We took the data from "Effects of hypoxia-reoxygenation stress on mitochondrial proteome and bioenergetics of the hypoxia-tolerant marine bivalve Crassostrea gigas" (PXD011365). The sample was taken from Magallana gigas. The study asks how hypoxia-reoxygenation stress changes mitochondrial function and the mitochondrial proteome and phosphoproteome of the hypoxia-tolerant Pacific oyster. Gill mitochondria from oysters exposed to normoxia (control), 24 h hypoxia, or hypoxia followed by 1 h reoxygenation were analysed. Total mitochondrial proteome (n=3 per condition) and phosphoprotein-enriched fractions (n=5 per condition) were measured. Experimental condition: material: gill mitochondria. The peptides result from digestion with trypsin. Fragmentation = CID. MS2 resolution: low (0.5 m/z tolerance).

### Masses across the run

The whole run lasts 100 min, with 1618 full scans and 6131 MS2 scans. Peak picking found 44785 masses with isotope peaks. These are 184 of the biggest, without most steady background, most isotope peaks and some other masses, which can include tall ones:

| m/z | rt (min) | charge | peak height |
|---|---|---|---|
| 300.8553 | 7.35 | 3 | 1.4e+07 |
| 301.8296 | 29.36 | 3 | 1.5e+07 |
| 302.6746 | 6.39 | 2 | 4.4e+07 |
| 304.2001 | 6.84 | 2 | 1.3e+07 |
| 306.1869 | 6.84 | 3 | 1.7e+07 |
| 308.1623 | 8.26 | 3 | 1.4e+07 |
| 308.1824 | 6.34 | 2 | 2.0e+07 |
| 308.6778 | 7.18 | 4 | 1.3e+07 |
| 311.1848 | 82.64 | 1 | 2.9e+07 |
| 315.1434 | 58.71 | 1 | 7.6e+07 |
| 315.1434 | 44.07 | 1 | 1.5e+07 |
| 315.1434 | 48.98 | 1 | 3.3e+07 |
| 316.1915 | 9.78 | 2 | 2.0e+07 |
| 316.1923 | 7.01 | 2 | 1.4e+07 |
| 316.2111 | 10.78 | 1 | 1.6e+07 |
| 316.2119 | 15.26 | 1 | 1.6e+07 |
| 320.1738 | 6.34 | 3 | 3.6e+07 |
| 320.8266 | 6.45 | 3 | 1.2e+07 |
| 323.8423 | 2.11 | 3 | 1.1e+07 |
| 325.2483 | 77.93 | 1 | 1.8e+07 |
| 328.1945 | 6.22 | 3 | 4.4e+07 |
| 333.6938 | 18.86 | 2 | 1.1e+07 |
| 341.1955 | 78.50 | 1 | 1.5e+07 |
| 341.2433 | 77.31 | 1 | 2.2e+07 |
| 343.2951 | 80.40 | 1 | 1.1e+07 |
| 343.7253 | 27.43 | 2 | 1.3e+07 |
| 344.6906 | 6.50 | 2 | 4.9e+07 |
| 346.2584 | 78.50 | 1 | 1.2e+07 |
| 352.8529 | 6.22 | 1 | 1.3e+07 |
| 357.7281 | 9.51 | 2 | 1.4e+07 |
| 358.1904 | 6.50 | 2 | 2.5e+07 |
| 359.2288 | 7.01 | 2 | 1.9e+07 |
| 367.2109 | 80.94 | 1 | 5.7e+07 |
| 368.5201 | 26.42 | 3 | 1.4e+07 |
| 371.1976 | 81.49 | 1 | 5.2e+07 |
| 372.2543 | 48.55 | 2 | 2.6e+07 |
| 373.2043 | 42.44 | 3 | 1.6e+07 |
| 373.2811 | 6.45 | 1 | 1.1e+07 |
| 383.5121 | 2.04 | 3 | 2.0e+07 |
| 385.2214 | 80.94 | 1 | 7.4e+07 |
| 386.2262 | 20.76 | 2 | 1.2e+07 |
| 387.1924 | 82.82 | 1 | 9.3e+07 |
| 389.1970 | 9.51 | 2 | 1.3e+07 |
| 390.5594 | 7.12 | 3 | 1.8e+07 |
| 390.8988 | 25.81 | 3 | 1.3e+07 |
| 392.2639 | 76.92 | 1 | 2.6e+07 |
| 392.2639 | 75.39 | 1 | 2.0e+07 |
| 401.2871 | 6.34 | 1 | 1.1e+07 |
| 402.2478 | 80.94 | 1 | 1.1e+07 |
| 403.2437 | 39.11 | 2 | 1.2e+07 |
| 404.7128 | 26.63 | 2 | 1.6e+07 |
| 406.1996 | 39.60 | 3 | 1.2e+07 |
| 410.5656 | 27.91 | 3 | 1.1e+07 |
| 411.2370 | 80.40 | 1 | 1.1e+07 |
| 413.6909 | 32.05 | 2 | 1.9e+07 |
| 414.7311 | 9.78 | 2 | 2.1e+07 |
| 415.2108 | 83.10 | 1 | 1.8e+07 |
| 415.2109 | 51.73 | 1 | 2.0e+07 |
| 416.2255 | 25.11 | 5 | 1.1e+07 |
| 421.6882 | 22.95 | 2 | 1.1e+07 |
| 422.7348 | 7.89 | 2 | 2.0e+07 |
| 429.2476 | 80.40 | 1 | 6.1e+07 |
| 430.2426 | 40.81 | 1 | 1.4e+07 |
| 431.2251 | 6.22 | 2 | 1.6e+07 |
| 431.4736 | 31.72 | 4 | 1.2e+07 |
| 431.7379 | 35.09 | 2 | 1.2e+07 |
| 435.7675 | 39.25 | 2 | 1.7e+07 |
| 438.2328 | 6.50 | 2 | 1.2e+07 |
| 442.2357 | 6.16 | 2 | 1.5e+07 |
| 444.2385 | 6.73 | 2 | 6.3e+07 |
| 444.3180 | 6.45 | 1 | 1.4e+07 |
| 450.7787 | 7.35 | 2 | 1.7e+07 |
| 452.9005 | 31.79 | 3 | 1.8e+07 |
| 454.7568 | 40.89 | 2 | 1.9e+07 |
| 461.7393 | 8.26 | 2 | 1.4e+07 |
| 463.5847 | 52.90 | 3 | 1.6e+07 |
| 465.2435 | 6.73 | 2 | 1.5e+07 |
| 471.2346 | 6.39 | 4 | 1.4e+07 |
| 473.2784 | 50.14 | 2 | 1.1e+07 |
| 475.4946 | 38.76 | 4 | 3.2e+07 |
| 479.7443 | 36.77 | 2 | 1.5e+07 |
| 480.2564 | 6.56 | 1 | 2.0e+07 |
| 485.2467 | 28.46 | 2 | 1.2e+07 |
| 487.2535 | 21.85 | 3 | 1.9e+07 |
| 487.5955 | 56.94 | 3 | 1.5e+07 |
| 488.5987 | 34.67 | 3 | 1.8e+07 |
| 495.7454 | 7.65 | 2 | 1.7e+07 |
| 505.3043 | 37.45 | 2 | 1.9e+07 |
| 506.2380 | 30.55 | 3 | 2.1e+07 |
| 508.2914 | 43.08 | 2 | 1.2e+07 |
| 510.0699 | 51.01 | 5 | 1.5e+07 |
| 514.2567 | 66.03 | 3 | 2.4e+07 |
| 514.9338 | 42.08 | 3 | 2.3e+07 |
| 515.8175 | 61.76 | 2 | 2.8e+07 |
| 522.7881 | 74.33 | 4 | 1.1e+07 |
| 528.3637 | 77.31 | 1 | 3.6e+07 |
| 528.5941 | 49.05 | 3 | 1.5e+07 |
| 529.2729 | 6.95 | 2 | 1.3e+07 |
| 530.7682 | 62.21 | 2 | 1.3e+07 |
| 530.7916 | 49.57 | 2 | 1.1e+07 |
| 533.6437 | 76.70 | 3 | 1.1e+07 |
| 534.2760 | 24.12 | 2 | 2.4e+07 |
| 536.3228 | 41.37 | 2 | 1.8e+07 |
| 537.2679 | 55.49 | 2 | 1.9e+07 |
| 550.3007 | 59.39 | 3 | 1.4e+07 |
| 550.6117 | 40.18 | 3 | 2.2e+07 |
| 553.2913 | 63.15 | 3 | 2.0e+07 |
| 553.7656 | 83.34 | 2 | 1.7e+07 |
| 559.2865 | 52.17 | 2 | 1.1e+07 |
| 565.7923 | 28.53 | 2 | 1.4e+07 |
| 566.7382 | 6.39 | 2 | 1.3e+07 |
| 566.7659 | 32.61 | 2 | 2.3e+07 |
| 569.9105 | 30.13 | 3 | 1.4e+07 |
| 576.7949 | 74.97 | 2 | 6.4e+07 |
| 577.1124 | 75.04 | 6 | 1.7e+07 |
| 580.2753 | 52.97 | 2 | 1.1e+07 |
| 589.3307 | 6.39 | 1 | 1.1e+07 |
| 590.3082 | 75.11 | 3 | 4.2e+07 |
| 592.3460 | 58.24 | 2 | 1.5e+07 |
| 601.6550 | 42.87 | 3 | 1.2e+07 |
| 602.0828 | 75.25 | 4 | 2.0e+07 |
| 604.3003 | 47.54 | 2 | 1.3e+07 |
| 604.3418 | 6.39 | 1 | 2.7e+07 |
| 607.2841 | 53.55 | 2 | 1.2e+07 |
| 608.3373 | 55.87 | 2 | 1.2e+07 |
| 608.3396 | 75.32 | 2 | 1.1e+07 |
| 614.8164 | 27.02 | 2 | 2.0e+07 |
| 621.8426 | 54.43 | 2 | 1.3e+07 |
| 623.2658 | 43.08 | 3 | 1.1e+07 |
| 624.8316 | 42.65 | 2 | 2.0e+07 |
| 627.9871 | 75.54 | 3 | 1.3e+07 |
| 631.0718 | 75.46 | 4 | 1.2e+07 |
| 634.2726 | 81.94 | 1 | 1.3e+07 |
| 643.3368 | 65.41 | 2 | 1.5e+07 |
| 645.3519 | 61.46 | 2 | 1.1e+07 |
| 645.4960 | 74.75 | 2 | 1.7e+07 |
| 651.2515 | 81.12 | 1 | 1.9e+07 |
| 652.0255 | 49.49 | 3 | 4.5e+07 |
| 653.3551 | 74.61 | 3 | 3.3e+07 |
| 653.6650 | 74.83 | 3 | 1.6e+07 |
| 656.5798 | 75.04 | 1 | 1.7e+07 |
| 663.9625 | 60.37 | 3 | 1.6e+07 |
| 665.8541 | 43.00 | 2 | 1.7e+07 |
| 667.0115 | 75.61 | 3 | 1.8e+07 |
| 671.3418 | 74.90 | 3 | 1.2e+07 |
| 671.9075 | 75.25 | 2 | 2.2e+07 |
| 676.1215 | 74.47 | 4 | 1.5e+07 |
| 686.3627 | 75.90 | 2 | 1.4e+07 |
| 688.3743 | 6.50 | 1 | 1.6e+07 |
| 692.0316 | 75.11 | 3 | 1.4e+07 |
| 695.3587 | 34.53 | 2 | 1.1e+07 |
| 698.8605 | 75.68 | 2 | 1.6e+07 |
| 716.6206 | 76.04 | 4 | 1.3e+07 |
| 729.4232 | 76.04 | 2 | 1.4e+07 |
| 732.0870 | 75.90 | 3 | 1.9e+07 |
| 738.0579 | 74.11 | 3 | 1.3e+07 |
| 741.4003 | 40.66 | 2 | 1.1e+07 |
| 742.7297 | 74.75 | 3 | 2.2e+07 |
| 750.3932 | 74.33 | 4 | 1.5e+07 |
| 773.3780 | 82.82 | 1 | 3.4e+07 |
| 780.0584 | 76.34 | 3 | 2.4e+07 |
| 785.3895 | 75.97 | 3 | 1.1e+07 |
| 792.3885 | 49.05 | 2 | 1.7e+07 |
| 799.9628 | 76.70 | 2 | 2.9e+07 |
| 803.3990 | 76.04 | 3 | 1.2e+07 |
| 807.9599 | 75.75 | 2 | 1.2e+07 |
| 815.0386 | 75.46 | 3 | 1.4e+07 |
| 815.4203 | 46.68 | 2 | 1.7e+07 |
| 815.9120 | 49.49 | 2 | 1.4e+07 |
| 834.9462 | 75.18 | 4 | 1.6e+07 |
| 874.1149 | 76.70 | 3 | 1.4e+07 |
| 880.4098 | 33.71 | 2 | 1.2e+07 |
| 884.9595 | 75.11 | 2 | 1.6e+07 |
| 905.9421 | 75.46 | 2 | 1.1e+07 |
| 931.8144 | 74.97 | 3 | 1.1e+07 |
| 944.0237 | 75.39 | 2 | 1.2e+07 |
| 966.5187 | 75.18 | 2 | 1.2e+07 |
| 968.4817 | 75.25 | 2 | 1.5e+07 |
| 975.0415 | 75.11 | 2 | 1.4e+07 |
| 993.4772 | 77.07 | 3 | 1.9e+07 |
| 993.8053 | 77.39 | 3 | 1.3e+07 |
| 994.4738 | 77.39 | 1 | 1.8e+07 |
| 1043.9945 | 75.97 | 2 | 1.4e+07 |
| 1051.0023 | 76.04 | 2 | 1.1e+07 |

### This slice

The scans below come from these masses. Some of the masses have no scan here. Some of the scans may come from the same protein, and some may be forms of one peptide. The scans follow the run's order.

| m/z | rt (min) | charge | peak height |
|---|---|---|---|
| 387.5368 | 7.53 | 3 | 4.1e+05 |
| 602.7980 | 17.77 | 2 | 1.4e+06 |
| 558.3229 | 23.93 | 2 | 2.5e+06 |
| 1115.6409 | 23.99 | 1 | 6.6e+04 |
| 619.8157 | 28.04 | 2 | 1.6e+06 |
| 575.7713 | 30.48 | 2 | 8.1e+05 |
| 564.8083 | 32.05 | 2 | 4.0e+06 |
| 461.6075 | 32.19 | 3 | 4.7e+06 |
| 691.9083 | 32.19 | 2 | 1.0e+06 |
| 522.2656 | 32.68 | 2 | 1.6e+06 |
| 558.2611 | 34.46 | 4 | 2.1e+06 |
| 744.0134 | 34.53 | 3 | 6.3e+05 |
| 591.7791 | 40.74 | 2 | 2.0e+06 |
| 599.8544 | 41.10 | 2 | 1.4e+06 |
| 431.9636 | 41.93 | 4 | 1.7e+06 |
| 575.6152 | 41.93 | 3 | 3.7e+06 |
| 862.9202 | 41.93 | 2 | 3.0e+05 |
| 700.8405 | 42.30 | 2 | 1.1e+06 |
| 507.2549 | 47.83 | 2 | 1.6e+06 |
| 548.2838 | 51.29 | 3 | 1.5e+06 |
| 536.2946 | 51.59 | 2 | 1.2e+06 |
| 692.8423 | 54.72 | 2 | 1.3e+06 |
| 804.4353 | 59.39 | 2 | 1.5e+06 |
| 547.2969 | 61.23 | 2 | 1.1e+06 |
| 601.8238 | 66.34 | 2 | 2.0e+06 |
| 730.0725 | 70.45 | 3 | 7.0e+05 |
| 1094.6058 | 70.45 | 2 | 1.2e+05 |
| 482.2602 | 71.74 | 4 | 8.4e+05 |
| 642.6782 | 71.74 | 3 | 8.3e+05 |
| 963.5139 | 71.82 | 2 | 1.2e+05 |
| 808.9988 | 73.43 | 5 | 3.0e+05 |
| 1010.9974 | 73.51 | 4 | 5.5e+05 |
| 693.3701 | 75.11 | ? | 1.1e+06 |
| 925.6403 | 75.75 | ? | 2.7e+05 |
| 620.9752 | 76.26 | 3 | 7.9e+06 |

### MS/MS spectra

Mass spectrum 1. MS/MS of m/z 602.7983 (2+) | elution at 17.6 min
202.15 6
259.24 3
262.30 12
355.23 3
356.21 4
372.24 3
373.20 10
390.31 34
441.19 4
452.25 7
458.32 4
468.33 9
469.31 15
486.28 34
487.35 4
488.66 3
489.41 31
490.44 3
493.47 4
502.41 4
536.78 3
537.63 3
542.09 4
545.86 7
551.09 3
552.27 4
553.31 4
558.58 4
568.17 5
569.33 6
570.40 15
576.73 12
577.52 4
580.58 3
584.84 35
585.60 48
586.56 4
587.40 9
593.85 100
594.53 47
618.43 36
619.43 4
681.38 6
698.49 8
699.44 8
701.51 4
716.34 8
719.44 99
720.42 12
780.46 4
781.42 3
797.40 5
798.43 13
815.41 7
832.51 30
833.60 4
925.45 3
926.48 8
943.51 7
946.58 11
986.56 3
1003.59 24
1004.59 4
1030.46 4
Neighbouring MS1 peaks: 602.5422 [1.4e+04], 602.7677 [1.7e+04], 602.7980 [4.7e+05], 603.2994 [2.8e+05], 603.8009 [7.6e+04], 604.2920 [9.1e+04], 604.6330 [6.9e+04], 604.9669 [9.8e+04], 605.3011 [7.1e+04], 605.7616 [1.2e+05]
Ions assigned: 593.85 is precursor-H2O++; 719.44 is y6; 618.43 is y5; 390.31 is y3; 486.28 is b5; 489.41 is y4; 832.51 is y7; 1003.59 is y9; 469.31 is b5-NH3; 570.40 is b6-NH3; 798.43 is b8-NH3; 720.42 is y6 13C; 262.30 is y2; 946.58 is y8; 373.20 is b4; 468.33 is b5-H2O; 587.40 is b6; 699.44 is b7-NH3; 716.34 is b7; 926.48 is b9-NH3; 545.86 is y10++; 943.51 is b9; 569.33 is b6-H2O; 202.15 is b2; 797.40 is b8-H2O; 619.43 is y5 13C; 487.35 is b5 13C; 1004.59 is y9 13C; 356.21 is b4-NH3; 701.51 is y6-H2O; 833.60 is y7 13C; 1030.46 is b10; 502.41 is y9++; 458.32 is a5; 986.56 is y9-NH3; 372.24 is y3-H2O; 355.23 is b4-H2O; 925.45 is b9-H2O; 259.24 is b3; 490.44 is y4 13C
Best hit: NSGNLTEVQSR (0.99)
Protein: RNA helicase (CGI_10020391, K1Q8C5, Magallana gigas)

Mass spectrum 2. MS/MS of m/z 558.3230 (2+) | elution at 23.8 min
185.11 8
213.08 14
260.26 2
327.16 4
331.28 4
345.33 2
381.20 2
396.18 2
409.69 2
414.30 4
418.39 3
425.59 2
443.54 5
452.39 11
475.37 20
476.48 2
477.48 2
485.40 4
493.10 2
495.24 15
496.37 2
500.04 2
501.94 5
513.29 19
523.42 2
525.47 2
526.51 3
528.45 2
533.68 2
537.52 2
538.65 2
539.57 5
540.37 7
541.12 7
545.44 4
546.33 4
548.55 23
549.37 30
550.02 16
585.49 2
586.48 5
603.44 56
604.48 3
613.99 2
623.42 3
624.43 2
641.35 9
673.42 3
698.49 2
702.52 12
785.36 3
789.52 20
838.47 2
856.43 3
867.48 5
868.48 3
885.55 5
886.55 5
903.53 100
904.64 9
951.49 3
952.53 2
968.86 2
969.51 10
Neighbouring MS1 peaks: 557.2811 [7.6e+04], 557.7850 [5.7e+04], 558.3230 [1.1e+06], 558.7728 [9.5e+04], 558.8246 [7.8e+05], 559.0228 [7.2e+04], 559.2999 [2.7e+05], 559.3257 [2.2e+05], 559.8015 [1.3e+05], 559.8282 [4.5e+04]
Ions assigned: 903.53 is y9; 603.44 is y6; 549.37 is precursor-H2O++; 475.37 is y5; 789.52 is y8; 513.29 is b5; 495.24 is b5-H2O; 213.08 is b2; 702.52 is y7; 452.39 is y9++; 969.51 is b10; 904.64 is y9 13C; 641.35 is b6; 185.11 is a2; 885.55 is y9-H2O; 501.94 is y10++; 327.16 is b3; 414.30 is b4; 331.28 is y3; 604.48 is y6 13C; 418.39 is y4; 951.49 is b10-H2O; 785.36 is b8; 856.43 is b9; 623.42 is b6-H2O; 260.26 is y2; 396.18 is b4-H2O; 698.49 is b7; 476.48 is y5 13C
Best hit: IVNSVQGSALK (0.99)
Protein: Long-chain-fatty-acid--CoA ligase (A0A8W8LNN9, Magallana gigas)

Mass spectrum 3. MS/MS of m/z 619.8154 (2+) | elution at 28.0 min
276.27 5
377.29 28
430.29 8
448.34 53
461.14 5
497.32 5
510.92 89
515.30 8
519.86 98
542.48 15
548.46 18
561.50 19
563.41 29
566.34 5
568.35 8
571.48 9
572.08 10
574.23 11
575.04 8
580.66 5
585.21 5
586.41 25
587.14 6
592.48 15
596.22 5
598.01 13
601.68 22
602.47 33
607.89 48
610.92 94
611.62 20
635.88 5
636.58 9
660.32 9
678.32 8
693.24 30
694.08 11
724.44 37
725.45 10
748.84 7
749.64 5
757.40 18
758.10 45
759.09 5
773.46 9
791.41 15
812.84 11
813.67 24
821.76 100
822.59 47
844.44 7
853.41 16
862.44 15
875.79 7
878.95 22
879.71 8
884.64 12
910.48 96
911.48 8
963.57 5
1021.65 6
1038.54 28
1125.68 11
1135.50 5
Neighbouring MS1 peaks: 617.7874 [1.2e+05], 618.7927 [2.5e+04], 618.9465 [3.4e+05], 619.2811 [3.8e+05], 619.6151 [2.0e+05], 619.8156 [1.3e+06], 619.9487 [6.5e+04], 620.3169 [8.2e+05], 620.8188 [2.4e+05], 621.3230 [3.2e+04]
Ions assigned: 519.86 is y9++; 910.48 is y8; 610.92 is precursor-H2O++; 448.34 is y4; 724.44 is y6; 563.41 is y10++; 377.29 is y3; 1038.54 is y9; 561.50 is y5; 853.41 is y7; 791.41 is b7; 862.44 is b8; 1125.68 is y10; 725.45 is y6 13C; 773.46 is b7-H2O; 660.32 is b6-H2O; 911.48 is y8 13C; 678.32 is b6; 515.30 is b5; 430.29 is y4-H2O; 844.44 is b8-H2O; 1021.65 is y9-NH3; 963.57 is b9; 497.32 is b5-H2O; 276.27 is y2
Best hit: LSQGEYIATEK (0.99)
Protein: Long-chain-fatty-acid--CoA ligase (A0A8W8LNN9, Magallana gigas)

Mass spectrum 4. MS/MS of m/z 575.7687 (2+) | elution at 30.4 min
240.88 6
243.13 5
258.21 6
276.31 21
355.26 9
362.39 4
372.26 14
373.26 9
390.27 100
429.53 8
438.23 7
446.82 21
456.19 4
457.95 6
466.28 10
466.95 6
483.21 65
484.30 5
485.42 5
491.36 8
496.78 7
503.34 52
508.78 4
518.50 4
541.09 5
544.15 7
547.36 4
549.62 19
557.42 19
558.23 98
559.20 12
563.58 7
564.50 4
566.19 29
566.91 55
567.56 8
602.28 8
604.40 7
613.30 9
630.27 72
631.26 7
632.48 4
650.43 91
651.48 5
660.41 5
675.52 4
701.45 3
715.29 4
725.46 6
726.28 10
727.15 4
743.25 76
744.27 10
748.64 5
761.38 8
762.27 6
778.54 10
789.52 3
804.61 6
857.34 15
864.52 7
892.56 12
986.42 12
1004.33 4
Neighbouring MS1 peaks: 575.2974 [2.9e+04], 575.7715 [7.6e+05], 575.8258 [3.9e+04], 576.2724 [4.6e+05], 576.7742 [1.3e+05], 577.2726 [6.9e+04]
Ions assigned: 390.27 is y3; 650.43 is y5; 630.27 is b5-H2O; 483.21 is b4-H2O; 566.91 is precursor-H2O++; 503.34 is y4; 276.31 is y2; 446.82 is y7++; 372.26 is y3-H2O; 892.56 is y7; 986.42 is b8-H2O; 778.54 is y6; 355.26 is b3-H2O; 258.21 is y2-H2O; 485.42 is y4-H2O; 651.48 is y5 13C
Best hit: EENQFLNEK (0.90)
Protein: PID domain-containing protein (A0A8W8K5I0, Magallana gigas)

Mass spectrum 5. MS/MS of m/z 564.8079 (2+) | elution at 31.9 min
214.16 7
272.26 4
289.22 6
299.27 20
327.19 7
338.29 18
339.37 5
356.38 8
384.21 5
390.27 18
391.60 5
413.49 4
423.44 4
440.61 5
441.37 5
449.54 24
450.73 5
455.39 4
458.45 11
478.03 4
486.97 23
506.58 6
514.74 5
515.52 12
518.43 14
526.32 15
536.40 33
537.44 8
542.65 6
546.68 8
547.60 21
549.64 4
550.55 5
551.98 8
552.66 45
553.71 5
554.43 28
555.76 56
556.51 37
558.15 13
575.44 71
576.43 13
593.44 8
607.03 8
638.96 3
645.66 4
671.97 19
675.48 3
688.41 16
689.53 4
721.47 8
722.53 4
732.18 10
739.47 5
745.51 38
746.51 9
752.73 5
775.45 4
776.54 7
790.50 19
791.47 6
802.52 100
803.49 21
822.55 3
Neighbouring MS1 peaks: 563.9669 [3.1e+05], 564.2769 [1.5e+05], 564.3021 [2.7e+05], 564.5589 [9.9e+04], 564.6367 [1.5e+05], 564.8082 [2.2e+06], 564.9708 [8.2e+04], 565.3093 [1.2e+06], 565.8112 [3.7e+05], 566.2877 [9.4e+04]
Ions assigned: 802.52 is y8; 575.44 is y5; 555.76 is precursor-H2O++; 745.51 is y7; 536.40 is b7-H2O; 554.43 is b7; 486.97 is y10++; 803.49 is y8 13C; 299.27 is a4; 390.27 is y3; 688.41 is y6; 518.43 is y4; 576.43 is y5 13C; 515.52 is y11++; 458.45 is y9++; 746.51 is y7 13C; 356.38 is a5; 721.47 is b9-H2O; 537.44 is b7-H2O 13C; 593.44 is b8-H2O; 214.16 is b3; 289.22 is y2; 441.37 is b6; 739.47 is b9; 384.21 is b5; 272.26 is y2-NH3; 689.53 is y6 13C; 822.55 is b10-H2O
Best hit: VGGLGGLGQTNR (0.99)
Protein: SH3 domain-containing protein (A0A8W8NMK0, Magallana gigas)

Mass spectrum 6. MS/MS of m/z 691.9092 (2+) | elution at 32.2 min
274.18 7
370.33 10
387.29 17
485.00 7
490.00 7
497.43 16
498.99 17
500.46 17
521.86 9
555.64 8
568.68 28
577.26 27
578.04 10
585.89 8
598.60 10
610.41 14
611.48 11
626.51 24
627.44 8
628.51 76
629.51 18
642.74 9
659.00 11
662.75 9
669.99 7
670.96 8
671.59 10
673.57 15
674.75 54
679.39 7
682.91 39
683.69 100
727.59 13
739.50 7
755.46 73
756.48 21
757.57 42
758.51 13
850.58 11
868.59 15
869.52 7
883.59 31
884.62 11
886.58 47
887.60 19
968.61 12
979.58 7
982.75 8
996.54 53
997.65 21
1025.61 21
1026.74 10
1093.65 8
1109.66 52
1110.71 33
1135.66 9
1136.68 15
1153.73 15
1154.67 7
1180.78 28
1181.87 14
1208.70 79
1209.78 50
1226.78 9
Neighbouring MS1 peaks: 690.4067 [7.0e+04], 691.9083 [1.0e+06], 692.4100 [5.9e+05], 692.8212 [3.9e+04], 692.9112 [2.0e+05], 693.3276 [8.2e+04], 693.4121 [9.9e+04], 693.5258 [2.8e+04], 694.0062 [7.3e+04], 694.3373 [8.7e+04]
Ions assigned: 1208.70 is b10; 628.51 is y5; 755.46 is b6; 996.54 is b8; 1109.66 is b9; 1209.78 is b10 13C; 886.58 is y7; 757.57 is y6; 682.91 is precursor-H2O++; 1110.71 is b9 13C; 883.59 is b7; 1180.78 is a10; 626.51 is b5; 1025.61 is y8-NH3; 997.65 is b8 13C; 756.48 is b6 13C; 887.60 is y7 13C; 629.51 is y5 13C; 387.29 is y3; 500.46 is y4; 498.99 is b8++; 497.43 is b4; 868.59 is y7-H2O; 1153.73 is y9-NH3; 758.51 is y6 13C; 968.61 is a8; 884.62 is b7 13C; 370.33 is y3-NH3 or y6-H2O++; 1026.74 is y8-NH3 13C; 521.86 is y8++; 642.74 is y10++; 585.89 is y9++; 627.44 is b5 13C; 555.64 is b9++; 979.58 is b8-NH3; 1154.67 is y9-NH3 13C; 274.18 is y2; 739.50 is y6-H2O
Best hit: VIQREEQILVR (0.99)
Protein: PID domain-containing protein (A0A8W8K5I0, Magallana gigas)

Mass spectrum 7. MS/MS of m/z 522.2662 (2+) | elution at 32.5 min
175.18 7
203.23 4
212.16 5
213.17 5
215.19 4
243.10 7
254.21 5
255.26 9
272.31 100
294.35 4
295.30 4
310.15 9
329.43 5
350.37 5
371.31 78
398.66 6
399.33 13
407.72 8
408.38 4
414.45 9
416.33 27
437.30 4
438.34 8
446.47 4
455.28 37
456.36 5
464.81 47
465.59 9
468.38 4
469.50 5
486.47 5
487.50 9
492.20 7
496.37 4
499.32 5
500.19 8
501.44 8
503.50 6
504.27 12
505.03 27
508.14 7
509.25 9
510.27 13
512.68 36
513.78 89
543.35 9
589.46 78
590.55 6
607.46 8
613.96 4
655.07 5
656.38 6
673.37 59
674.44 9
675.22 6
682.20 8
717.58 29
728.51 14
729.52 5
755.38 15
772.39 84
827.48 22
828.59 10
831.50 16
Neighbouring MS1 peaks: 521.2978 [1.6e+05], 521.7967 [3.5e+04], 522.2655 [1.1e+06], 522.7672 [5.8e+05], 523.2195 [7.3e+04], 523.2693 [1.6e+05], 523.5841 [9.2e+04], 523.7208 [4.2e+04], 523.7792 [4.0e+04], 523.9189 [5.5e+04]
Ions assigned: 272.31 is y2; 772.39 is b7; 371.31 is y3; 589.46 is y5; 673.37 is b6; 464.81 is y8++; 455.28 is b4; 717.58 is y6; 416.33 is y7++; 831.50 is y7; 755.38 is b7-NH3; 255.26 is y2-NH3; 509.25 is b5-NH3; 674.44 is b6 13C; 310.15 is b3-NH3; 175.18 is y1; 656.38 is b6-NH3; 590.55 is y5 13C; 254.21 is y2-H2O; 456.36 is b4 13C; 213.17 is b2; 295.30 is y5++; 437.30 is b4-H2O
Best hit: DPNQAFVPR (0.99)
Protein: Alpha-1,4 glucan phosphorylase (A0A8W8I597, Magallana gigas)

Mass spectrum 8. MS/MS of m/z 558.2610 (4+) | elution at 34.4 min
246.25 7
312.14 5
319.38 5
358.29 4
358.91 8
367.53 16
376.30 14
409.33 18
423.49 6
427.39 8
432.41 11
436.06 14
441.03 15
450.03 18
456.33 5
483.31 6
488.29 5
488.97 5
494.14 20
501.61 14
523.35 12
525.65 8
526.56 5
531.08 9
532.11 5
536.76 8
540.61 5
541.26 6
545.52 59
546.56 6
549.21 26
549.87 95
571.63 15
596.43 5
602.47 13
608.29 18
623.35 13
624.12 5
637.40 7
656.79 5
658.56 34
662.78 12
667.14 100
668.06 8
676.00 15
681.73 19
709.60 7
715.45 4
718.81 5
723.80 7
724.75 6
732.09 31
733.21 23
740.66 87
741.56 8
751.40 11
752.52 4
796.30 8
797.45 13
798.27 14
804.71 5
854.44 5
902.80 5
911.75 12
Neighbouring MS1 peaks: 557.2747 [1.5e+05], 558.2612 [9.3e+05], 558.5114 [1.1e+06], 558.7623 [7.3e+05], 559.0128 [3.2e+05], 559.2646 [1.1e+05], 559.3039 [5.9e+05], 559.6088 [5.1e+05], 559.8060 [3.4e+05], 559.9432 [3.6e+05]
Ions assigned: 667.14 is y11++; 740.66 is y12++; 545.52 is y9++; 494.14 is y12+++; 681.73 is y16+++; 608.29 is b15+++; 409.33 is y3; 450.03 is b7++; 571.63 is b9++; 376.30 is b6++; 623.35 is b5 or y10++; 797.45 is b13++; 523.35 is y4; 911.75 is b15++; 751.40 is b6; 637.40 is y5; 246.25 is y2; 804.71 is y13++; 854.44 is b14++; 752.52 is b6 13C
Best hit: STRYDQFSRPPEENNYAR (0.99)
Protein: SH3 domain-containing protein (A0A8W8NMK0, Magallana gigas)

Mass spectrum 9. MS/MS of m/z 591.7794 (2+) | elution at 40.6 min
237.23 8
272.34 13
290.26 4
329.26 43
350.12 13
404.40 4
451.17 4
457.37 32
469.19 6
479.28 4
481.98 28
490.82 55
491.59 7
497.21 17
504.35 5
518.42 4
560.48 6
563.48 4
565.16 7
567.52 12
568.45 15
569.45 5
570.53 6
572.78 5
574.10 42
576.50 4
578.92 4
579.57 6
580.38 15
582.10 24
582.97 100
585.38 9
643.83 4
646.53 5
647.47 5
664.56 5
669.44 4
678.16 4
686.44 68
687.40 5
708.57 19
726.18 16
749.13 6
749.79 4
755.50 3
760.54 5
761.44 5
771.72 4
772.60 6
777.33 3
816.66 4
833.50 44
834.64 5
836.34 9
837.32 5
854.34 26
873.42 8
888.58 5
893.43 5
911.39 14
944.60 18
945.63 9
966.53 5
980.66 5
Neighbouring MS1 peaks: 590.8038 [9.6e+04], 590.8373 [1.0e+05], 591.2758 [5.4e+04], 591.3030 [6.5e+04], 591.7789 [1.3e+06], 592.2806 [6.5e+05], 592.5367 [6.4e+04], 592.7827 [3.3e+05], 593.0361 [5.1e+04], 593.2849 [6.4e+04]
Ions assigned: 582.97 is precursor-H2O++; 686.44 is y6; 490.82 is y8++; 833.50 is y7; 329.26 is y3; 457.37 is y4; 481.98 is y8-H2O++; 854.34 is b7; 497.21 is b4; 726.18 is b6; 580.38 is b5-H2O; 568.45 is y5-NH3; 911.39 is b8; 272.34 is y2; 350.12 is b3; 585.38 is y5; 836.34 is b7-H2O; 469.19 is a4; 569.45 is y5-NH3 13C; 687.40 is y6 13C; 834.64 is y7 13C; 893.43 is b8-H2O; 479.28 is b4-H2O; 669.44 is y6-NH3
Best hit: SDFFTQQGPR (0.99)
Protein: SH3 domain-containing protein (A0A8W8NMK0, Magallana gigas)

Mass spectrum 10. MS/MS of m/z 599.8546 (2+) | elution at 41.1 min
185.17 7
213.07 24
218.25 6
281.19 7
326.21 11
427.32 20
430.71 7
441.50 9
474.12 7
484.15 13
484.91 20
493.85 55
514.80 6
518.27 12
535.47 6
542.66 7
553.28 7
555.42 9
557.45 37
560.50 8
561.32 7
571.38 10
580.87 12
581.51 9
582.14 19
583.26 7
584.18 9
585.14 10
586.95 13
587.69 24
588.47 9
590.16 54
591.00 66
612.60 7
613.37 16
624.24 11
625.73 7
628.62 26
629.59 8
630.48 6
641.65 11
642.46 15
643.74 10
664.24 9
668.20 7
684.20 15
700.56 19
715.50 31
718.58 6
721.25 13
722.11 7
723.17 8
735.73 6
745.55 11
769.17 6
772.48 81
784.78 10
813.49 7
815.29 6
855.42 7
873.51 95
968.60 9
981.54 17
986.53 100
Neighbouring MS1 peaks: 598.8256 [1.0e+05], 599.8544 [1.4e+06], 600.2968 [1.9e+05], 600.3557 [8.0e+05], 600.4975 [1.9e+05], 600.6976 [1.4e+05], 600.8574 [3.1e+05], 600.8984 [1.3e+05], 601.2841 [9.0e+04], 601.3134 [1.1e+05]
Ions assigned: 986.53 is y10; 873.51 is y9; 772.48 is y8; 591.00 is precursor-H2O++; 493.85 is y10++; 557.45 is y5; 715.50 is y7; 628.62 is y6; 213.07 is b2; 427.32 is b4; 981.54 is b10; 642.46 is b7; 484.15 is b5; 326.21 is b3; 571.38 is b6; 968.60 is y10-H2O; 629.59 is y6 13C; 185.17 is a2; 855.42 is y9-H2O; 553.28 is b6-H2O; 218.25 is y2
Best hit: IVITGSAPLEAK (0.99)
Protein: Long-chain-fatty-acid--CoA ligase (A0A8W8LNN9, Magallana gigas)

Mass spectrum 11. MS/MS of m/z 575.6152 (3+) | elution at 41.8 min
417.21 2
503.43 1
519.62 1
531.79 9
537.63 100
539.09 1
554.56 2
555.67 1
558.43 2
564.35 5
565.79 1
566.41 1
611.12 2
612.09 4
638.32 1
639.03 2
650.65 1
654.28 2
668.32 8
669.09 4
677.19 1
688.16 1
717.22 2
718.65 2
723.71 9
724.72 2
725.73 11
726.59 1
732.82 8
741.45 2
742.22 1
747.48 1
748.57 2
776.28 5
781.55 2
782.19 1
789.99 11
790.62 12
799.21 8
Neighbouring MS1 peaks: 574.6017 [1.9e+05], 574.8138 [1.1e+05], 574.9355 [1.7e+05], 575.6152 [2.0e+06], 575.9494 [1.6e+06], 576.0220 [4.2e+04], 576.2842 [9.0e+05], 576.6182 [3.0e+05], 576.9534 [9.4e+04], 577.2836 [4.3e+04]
Ions assigned: 537.63 is y12+++; 725.73 is b11++; 789.99 is b12++; 668.32 is b10++; 612.09 is b9++; 558.43 is b4-NH3
Best hit: DFRREENQFLNEK (0.99)
Protein: PID domain-containing protein (A0A8W8K5I0, Magallana gigas)

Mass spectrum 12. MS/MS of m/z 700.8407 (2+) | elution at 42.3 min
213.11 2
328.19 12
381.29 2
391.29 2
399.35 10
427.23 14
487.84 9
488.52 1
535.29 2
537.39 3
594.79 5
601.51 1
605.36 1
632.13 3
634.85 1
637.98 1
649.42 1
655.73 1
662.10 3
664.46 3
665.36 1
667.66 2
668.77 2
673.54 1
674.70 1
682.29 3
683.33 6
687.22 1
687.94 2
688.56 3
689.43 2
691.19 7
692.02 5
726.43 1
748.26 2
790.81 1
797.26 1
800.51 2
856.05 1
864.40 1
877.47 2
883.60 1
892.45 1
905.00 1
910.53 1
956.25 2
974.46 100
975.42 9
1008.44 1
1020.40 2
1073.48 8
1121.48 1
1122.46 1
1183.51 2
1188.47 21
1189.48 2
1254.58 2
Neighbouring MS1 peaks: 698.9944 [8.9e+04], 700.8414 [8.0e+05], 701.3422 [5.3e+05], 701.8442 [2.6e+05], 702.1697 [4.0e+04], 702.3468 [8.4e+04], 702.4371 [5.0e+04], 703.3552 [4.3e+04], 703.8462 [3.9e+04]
Ions assigned: 974.46 is y8; 1188.47 is y10; 427.23 is b4; 328.19 is b3; 399.35 is a4; 487.84 is y8++; 975.42 is y8 13C; 1073.48 is y9; 594.79 is y10++; 537.39 is y9++; 1020.40 is b9; 877.47 is y7; 1189.48 is y10 13C; 748.26 is y6; 1254.58 is b11
Best hit: LVDVPEM(ox)GYYAK (0.99)
Protein: Long-chain-fatty-acid--CoA ligase (A0A8W8LNN9, Magallana gigas)

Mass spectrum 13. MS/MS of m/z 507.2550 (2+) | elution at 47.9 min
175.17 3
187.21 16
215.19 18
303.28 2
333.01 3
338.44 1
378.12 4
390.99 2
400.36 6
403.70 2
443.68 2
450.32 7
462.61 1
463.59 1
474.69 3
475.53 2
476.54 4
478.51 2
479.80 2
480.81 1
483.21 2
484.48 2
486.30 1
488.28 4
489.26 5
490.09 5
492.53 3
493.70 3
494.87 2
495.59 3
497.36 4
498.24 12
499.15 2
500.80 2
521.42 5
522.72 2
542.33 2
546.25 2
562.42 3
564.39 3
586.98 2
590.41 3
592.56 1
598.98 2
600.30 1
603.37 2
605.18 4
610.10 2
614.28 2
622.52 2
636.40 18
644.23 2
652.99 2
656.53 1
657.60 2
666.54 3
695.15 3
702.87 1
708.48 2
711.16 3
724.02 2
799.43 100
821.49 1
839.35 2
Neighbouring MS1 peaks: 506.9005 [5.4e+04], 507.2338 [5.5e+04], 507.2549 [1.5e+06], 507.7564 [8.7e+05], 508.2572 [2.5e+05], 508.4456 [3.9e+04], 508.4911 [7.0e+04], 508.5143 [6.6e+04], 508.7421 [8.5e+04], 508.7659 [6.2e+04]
Ions assigned: 799.43 is y6; 636.40 is y5; 215.19 is b2; 187.21 is a2; 498.24 is precursor-H2O++; 450.32 is y3; 521.42 is y4; 564.39 is b5; 175.17 is y1; 546.25 is b5-H2O; 303.28 is y2
Best hit: TLYDAFQR (0.99)
Protein: Long-chain-fatty-acid--CoA ligase (A0A8W8LNN9, Magallana gigas)

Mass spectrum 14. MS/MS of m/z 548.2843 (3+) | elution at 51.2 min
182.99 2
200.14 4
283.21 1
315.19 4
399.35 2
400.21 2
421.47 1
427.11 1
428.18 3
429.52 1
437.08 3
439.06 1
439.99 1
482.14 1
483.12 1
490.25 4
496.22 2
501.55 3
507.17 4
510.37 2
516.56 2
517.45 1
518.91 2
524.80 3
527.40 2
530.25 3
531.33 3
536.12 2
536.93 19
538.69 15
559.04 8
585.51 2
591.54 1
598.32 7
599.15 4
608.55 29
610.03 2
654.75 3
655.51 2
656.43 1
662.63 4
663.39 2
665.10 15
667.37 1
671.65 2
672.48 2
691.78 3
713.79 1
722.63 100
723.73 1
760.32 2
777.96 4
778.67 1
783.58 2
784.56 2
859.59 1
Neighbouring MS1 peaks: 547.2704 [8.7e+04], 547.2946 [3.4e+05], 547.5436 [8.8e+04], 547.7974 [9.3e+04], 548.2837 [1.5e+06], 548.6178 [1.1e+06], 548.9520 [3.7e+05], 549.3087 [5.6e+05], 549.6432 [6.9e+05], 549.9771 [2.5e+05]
Ions assigned: 722.63 is y13++; 608.55 is y11++; 665.10 is y12++; 559.04 is y10++; 200.14 is b2; 315.19 is b3; 501.55 is y9++; 437.08 is y8++; 428.18 is b4
Best hit: AQDIVDEIQAAKEGR (0.90)
Protein: SH3 domain-containing protein (A0A8W8NMK0, Magallana gigas)

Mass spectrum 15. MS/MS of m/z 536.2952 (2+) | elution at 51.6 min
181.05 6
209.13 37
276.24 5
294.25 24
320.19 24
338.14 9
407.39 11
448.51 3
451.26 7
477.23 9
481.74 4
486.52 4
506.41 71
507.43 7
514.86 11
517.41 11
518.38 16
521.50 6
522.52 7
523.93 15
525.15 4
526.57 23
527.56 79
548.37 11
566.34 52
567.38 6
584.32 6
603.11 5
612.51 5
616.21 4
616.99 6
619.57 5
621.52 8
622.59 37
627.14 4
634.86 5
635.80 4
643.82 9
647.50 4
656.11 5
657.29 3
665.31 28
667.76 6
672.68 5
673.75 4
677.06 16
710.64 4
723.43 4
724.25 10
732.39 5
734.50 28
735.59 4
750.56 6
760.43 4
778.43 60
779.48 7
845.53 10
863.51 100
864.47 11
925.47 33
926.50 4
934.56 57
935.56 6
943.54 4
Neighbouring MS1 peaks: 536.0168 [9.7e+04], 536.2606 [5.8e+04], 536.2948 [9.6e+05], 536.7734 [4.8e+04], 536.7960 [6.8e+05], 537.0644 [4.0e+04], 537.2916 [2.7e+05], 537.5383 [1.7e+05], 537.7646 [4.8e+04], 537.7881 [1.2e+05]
Ions assigned: 863.51 is y7; 527.56 is precursor-H2O++; 506.41 is y4; 778.43 is b7; 934.56 is y8; 566.34 is b5; 209.13 is b2; 925.47 is b8; 665.31 is b6; 734.50 is y6; 320.19 is b3-H2O; 294.25 is y2; 864.47 is y7 13C; 548.37 is b5-H2O; 407.39 is y3; 845.53 is y7-H2O; 338.14 is b3; 621.52 is y5; 451.26 is b4; 507.43 is y4 13C; 779.48 is b7 13C; 935.56 is y8 13C; 567.38 is b5 13C; 181.05 is a2; 276.24 is y2-H2O; 735.59 is y6 13C; 926.50 is b8 13C; 760.43 is b7-H2O
Best hit: HAELDVLFK (0.99)
Protein: Novel STAND NTPase 3 domain-containing protein (CGI_10026128, K1QTJ2, Magallana gigas)

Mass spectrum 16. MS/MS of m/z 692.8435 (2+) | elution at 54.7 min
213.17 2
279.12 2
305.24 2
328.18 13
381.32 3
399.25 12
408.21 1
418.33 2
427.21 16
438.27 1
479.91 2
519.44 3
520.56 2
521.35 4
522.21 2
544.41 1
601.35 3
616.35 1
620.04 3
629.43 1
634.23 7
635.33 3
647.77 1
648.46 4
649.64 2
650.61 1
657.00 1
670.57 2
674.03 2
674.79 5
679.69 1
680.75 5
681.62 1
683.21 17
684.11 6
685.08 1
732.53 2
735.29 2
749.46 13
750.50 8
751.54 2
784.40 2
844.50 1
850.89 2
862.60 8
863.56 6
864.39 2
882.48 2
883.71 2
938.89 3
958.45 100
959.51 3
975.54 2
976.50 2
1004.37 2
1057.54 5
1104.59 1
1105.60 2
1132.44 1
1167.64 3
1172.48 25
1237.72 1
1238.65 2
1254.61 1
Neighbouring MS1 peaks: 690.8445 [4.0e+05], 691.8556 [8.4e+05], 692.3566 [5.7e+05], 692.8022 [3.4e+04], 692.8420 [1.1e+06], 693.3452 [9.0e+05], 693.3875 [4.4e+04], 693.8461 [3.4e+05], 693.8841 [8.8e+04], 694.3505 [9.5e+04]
Against scan 12, the neutral mass is about 15.99 Da lighter. The peaks in common include that scan's b3 and b4. Moved by the same mass, divided by the ion's charge: scan 12's b9 to 1004.37, y6 to 732.53, y8 to 958.45, y8++ to 479.91, y9 to 1057.54.
Ions assigned: 958.45 is y8; 1172.48 is y10; 427.21 is b4; 328.18 is b3; 399.25 is a4; 1057.54 is y9; 1167.64 is b10; 959.51 is y8 13C; 381.32 is y3; 601.35 is y5; 976.50 is a9; 479.91 is y8++; 213.17 is b2; 1004.37 is b9; 732.53 is y6; 784.40 is b7
Best hit: LVDVPEMGYYAK (0.99)
Protein: Long-chain-fatty-acid--CoA ligase (A0A8W8LNN9, Magallana gigas)

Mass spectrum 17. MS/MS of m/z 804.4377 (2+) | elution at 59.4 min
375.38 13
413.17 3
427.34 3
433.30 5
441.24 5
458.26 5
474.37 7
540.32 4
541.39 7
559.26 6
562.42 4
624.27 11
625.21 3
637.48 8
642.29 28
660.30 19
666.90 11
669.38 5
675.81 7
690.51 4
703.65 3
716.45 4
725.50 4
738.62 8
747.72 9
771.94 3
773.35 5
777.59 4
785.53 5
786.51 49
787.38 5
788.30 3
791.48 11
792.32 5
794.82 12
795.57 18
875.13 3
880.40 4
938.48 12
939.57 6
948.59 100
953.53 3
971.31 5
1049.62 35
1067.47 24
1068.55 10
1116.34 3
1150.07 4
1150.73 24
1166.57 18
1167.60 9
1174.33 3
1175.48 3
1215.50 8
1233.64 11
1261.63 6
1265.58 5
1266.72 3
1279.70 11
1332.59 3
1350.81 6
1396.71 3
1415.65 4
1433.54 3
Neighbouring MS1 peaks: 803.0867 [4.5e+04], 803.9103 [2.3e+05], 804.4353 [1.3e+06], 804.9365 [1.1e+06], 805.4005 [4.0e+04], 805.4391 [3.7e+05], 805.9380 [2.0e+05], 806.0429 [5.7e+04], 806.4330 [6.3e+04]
Ions assigned: 948.59 is y8; 1049.62 is y9; 642.29 is b7-H2O; 1150.73 is y10; 660.30 is b7; 795.57 is precursor-H2O++; 375.38 is y3; 666.90 is y12-H2O++; 1233.64 is b12; 1279.70 is y11; 738.62 is y6; 637.48 is y5; 474.37 is y4; 541.39 is b6-H2O; 559.26 is b6; 1350.81 is y12; 458.26 is b5; 725.50 is y13++; 953.53 is b10-H2O
Best hit: SAVAETTPLTYVSLR (0.99)
Protein: RNA helicase (CGI_10020391, K1Q8C5, Magallana gigas)

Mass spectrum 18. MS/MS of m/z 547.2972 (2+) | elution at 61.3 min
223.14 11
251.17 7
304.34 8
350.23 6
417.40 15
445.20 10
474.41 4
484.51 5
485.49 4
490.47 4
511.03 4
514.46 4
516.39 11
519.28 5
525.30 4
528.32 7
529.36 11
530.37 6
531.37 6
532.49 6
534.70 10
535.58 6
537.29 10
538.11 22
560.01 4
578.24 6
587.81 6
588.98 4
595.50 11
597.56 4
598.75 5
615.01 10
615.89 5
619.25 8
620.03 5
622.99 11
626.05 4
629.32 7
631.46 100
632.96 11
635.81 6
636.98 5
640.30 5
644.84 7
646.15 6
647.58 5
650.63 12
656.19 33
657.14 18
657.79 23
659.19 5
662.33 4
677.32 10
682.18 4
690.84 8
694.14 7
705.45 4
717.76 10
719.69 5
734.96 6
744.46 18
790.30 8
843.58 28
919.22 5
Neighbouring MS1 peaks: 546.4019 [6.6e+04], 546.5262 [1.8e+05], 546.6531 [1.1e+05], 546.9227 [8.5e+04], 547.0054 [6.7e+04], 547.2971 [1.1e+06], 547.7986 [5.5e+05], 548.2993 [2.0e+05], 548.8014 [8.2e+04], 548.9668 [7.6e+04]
Ions assigned: 843.58 is y7; 744.46 is y6; 417.40 is y3; 223.14 is a2; 516.39 is y4; 677.32 is b6; 304.34 is y2; 251.17 is b2; 629.32 is y5; 578.24 is b5; 350.23 is b3
Best hit: SYVDLVLER (0.99)
Protein: RNA helicase (CGI_10020391, K1Q8C5, Magallana gigas)

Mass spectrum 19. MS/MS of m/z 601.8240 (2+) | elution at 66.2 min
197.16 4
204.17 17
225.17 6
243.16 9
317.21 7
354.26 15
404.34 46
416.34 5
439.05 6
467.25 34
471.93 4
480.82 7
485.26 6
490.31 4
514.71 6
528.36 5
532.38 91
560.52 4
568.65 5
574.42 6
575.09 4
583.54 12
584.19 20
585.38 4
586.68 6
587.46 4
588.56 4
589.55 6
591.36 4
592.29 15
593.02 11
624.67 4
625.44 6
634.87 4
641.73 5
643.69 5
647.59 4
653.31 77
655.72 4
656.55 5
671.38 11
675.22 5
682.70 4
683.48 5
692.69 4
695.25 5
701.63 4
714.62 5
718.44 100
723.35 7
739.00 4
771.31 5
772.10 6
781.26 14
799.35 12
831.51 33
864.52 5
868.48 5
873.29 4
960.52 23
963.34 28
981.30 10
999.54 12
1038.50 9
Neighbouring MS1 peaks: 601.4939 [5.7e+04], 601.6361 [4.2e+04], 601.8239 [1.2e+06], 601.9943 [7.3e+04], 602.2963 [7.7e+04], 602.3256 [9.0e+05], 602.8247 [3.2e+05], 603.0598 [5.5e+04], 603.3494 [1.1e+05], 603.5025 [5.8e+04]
Ions assigned: 718.44 is y6; 532.38 is y5; 653.31 is b5-H2O; 404.34 is y4; 467.25 is b4-H2O; 831.51 is y7; 960.52 is y8; 204.17 is y2; 354.26 is b3-H2O; 999.54 is b8; 799.35 is b6; 593.02 is precursor-H2O++; 671.38 is b5; 1038.50 is b9-H2O; 243.16 is b2; 480.82 is y8++; 317.21 is y3; 485.26 is b4; 225.17 is b2-H2O; 868.48 is b7-H2O; 416.34 is y7++
Best hit: ELELWQSLGK (0.99)
Protein: SH3 domain-containing protein (A0A8W8NMK0, Magallana gigas)

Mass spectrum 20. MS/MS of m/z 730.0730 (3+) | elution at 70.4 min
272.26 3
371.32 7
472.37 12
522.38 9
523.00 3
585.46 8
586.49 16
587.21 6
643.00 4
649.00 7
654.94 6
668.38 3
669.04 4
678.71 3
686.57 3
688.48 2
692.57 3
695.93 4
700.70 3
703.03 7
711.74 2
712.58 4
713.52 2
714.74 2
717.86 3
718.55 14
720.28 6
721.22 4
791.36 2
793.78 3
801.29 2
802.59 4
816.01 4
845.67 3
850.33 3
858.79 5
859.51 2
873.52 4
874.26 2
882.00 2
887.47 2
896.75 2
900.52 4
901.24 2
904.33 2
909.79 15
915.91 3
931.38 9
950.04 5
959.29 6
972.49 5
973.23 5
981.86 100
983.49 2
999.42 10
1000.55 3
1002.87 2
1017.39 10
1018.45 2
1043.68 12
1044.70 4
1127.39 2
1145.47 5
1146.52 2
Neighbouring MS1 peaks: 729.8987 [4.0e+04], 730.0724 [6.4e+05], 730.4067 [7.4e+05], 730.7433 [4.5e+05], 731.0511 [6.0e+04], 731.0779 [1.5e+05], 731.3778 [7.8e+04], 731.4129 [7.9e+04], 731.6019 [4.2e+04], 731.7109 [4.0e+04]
Ions assigned: 981.86 is y17++; 586.49 is y10++; 909.79 is b16++; 472.37 is y4; 1043.68 is y9; 999.42 is b18-NH3++ or b9-H2O; 522.38 is y9++; 931.38 is y16++; 585.46 is y5; 371.32 is y3; 873.52 is y15++; 816.01 is y14++; 802.59 is b14++; 1044.70 is y9 13C; 643.00 is y11++; 845.67 is y7; 272.26 is y2; 678.71 is y12++; 887.47 is b8-NH3
Best hit: LLTDDM(ox)QALKPTLFITVPR (0.99)
Protein: Long-chain-fatty-acid--CoA ligase (A0A8W8LNN9, Magallana gigas)

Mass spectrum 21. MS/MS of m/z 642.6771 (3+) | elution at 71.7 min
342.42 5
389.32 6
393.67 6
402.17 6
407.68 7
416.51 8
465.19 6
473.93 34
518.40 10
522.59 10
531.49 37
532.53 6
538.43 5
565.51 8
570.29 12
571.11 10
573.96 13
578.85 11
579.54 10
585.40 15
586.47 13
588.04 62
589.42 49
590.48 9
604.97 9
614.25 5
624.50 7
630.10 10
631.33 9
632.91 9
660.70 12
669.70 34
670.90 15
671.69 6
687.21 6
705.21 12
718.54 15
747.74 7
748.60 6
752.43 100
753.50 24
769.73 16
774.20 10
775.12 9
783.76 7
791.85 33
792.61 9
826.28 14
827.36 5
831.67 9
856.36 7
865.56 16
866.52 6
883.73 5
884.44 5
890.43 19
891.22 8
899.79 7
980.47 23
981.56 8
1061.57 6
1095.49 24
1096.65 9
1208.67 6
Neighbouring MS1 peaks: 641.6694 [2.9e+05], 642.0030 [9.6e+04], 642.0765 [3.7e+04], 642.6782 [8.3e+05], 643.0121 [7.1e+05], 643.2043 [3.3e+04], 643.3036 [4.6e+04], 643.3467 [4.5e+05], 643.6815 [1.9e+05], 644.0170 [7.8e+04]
Ions assigned: 752.43 is y6; 588.04 is b10++; 589.42 is y5; 531.49 is b9++; 669.70 is b11++; 473.93 is b8++; 753.50 is y6 13C; 1095.49 is y9; 980.47 is y8; 890.43 is b15++ or y15-H2O++; 769.73 is b13++; 865.56 is y7; 718.54 is b6; 826.28 is b14++; 705.21 is b12++; 518.40 is y4; 522.59 is b9-H2O++; 831.67 is b7; 604.97 is y10++; 590.48 is y5 13C; 1096.65 is y9 13C; 416.51 is b7++; 981.56 is y8 13C; 899.79 is y15++; 1208.67 is y10; 1061.57 is b9; 866.52 is y7 13C; 389.32 is y3
Best hit: KKFQSVIDDLYAEIEK (0.99)
Protein: Long-chain-fatty-acid--CoA ligase (A0A8W8LNN9, Magallana gigas)

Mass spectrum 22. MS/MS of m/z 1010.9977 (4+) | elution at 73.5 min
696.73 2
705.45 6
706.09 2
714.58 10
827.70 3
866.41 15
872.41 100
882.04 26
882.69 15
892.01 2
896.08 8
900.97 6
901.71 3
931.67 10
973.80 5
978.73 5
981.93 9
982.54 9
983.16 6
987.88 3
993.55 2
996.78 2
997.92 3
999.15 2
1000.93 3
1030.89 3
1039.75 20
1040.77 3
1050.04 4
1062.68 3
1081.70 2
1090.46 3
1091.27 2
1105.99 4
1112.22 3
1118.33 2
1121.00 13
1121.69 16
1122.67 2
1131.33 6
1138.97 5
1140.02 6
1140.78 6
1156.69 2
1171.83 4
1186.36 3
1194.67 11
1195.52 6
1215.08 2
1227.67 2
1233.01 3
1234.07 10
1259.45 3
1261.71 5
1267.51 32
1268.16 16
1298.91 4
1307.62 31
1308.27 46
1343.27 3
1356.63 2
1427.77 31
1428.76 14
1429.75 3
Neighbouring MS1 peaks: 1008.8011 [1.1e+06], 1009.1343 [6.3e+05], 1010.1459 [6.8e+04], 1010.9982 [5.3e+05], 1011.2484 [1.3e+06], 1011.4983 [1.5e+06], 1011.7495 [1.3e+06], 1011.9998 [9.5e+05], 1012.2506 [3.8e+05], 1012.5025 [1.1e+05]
Ions assigned: 872.41 is y23+++; 1267.51 is y35+++; 1307.62 is y23++; 1427.77 is b14; 882.04 is y16++; 1039.75 is y19++; 1428.76 is b14 13C; 1121.00 is y20++; 1194.67 is y21++; 931.67 is y17++; 714.58 is b14++; 981.93 is y18++; 896.08 is y24+++; 1140.02 is b21++; 1343.27 is y24++; 1356.63 is b13
Best hit: LQTGEVVESVKDAAPEFYDTVPTTGYFYSGANTEVKK (0.99)
Protein: PID domain-containing protein (A0A8W8K5I0, Magallana gigas)

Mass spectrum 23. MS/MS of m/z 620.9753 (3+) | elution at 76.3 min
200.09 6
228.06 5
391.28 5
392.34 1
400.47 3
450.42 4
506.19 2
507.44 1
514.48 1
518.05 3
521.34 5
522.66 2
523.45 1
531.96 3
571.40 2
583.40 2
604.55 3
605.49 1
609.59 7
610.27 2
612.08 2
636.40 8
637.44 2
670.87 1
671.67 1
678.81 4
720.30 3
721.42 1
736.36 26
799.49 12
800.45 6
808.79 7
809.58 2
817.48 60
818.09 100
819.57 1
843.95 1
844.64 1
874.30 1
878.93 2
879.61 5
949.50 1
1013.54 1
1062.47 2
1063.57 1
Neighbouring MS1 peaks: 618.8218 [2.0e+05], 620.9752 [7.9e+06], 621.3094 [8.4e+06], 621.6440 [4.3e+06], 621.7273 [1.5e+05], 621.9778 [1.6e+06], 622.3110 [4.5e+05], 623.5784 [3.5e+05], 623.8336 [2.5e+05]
Relative to scan 13, this peptide measures about 847.41 Da heavier. The peaks in common include scan 13's y3, y4, y5 and y6.
Ions assigned: 817.48 is y13++; 736.36 is y12++; 799.49 is y6; 636.40 is y5; 800.45 is y6 13C; 228.06 is b2; 391.28 is b3; 521.34 is y4; 450.42 is y3; 531.96 is b9++; 720.30 is b6; 400.47 is y6++; 604.55 is b10-H2O++; 637.44 is y5 13C; 571.40 is y9++; 1013.54 is y8; 392.34 is b3 13C; 721.42 is b6 13C; 949.50 is b8
Best hit: NLYDDVKTLYDAFQR (0.99)
Protein: Long-chain-fatty-acid--CoA ligase (A0A8W8LNN9, Magallana gigas)

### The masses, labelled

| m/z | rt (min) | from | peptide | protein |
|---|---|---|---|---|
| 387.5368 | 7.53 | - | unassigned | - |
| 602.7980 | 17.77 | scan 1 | NSGNLTEVQSR | RNA helicase (K1Q8C5) |
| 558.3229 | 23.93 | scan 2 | IVNSVQGSALK | Long-chain-fatty-acid--CoA ligase (A0A8W8LNN9) |
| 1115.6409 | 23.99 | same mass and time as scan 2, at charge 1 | IVNSVQGSALK | Long-chain-fatty-acid--CoA ligase (A0A8W8LNN9) |
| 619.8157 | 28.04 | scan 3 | LSQGEYIATEK | Long-chain-fatty-acid--CoA ligase (A0A8W8LNN9) |
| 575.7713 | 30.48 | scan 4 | EENQFLNEK | PID domain-containing protein (A0A8W8K5I0) |
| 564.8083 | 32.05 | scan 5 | VGGLGGLGQTNR | SH3 domain-containing protein (A0A8W8NMK0) |
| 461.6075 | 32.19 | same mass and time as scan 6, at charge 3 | VIQREEQILVR | PID domain-containing protein (A0A8W8K5I0) |
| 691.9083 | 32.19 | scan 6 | VIQREEQILVR | PID domain-containing protein (A0A8W8K5I0) |
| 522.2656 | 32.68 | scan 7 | DPNQAFVPR | Alpha-1,4 glucan phosphorylase (A0A8W8I597) |
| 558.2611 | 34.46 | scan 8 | STRYDQFSRPPEENNYAR | SH3 domain-containing protein (A0A8W8NMK0) |
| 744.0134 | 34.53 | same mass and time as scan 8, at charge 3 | STRYDQFSRPPEENNYAR | SH3 domain-containing protein (A0A8W8NMK0) |
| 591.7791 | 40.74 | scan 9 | SDFFTQQGPR | SH3 domain-containing protein (A0A8W8NMK0) |
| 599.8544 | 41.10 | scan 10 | IVITGSAPLEAK | Long-chain-fatty-acid--CoA ligase (A0A8W8LNN9) |
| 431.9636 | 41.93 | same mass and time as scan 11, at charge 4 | DFRREENQFLNEK | PID domain-containing protein (A0A8W8K5I0) |
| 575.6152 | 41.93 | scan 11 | DFRREENQFLNEK | PID domain-containing protein (A0A8W8K5I0) |
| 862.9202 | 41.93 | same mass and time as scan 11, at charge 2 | DFRREENQFLNEK | PID domain-containing protein (A0A8W8K5I0) |
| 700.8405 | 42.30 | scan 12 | LVDVPEM(ox)GYYAK | Long-chain-fatty-acid--CoA ligase (A0A8W8LNN9) |
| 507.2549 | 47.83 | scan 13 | TLYDAFQR | Long-chain-fatty-acid--CoA ligase (A0A8W8LNN9) |
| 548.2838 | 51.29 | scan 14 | AQDIVDEIQAAKEGR | SH3 domain-containing protein (A0A8W8NMK0) |
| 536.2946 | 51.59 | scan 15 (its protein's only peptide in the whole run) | HAELDVLFK | Novel STAND NTPase 3 domain-containing protein (K1QTJ2) (rests on one peptide) |
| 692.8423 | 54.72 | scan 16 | LVDVPEMGYYAK | Long-chain-fatty-acid--CoA ligase (A0A8W8LNN9) |
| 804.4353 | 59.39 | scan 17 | SAVAETTPLTYVSLR | RNA helicase (K1Q8C5) |
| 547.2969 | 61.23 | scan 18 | SYVDLVLER | RNA helicase (K1Q8C5) |
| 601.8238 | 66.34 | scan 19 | ELELWQSLGK | SH3 domain-containing protein (A0A8W8NMK0) |
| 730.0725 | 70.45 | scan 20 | LLTDDM(ox)QALKPTLFITVPR | Long-chain-fatty-acid--CoA ligase (A0A8W8LNN9) |
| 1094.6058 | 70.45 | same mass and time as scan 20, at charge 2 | LLTDDM(ox)QALKPTLFITVPR | Long-chain-fatty-acid--CoA ligase (A0A8W8LNN9) |
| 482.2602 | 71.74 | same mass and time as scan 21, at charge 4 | KKFQSVIDDLYAEIEK | Long-chain-fatty-acid--CoA ligase (A0A8W8LNN9) |
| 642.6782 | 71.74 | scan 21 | KKFQSVIDDLYAEIEK | Long-chain-fatty-acid--CoA ligase (A0A8W8LNN9) |
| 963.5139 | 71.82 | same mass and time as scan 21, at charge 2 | KKFQSVIDDLYAEIEK | Long-chain-fatty-acid--CoA ligase (A0A8W8LNN9) |
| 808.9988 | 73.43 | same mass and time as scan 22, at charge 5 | LQTGEVVESVKDAAPEFYDTVPTTGYFYSGANTEVKK | PID domain-containing protein (A0A8W8K5I0) |
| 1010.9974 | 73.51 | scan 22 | LQTGEVVESVKDAAPEFYDTVPTTGYFYSGANTEVKK | PID domain-containing protein (A0A8W8K5I0) |
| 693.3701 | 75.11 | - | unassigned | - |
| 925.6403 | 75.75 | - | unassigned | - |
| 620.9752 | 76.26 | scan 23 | NLYDDVKTLYDAFQR | Long-chain-fatty-acid--CoA ligase (A0A8W8LNN9) |

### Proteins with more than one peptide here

- Scans 1, 17 and 18: 3 peptides of RNA helicase (CGI_10020391, K1Q8C5, Magallana gigas). These scans cover residues 578-588, 735-743 and 885-899 of its 1146 residues.
- Scans 2, 3, 10, 12, 13, 16, 20, 21 and 23: 8 peptides of Long-chain-fatty-acid--CoA ligase (A0A8W8LNN9, Magallana gigas). These scans cover residues 69-83, 334-352, 361-371, 415-426, 476-487, 547-557 and 668-683 of its 683 residues.
- Scans 4, 6, 11 and 22: 4 peptides of PID domain-containing protein (A0A8W8K5I0, Magallana gigas). These scans cover residues 53-63, 278-314 and 612-624 of its 669 residues.
- Scans 5, 8, 9, 14 and 19: 5 peptides of SH3 domain-containing protein (A0A8W8NMK0, Magallana gigas). These scans cover residues 203-217, 256-265, 286-297, 458-467 and 559-576 of its 1032 residues.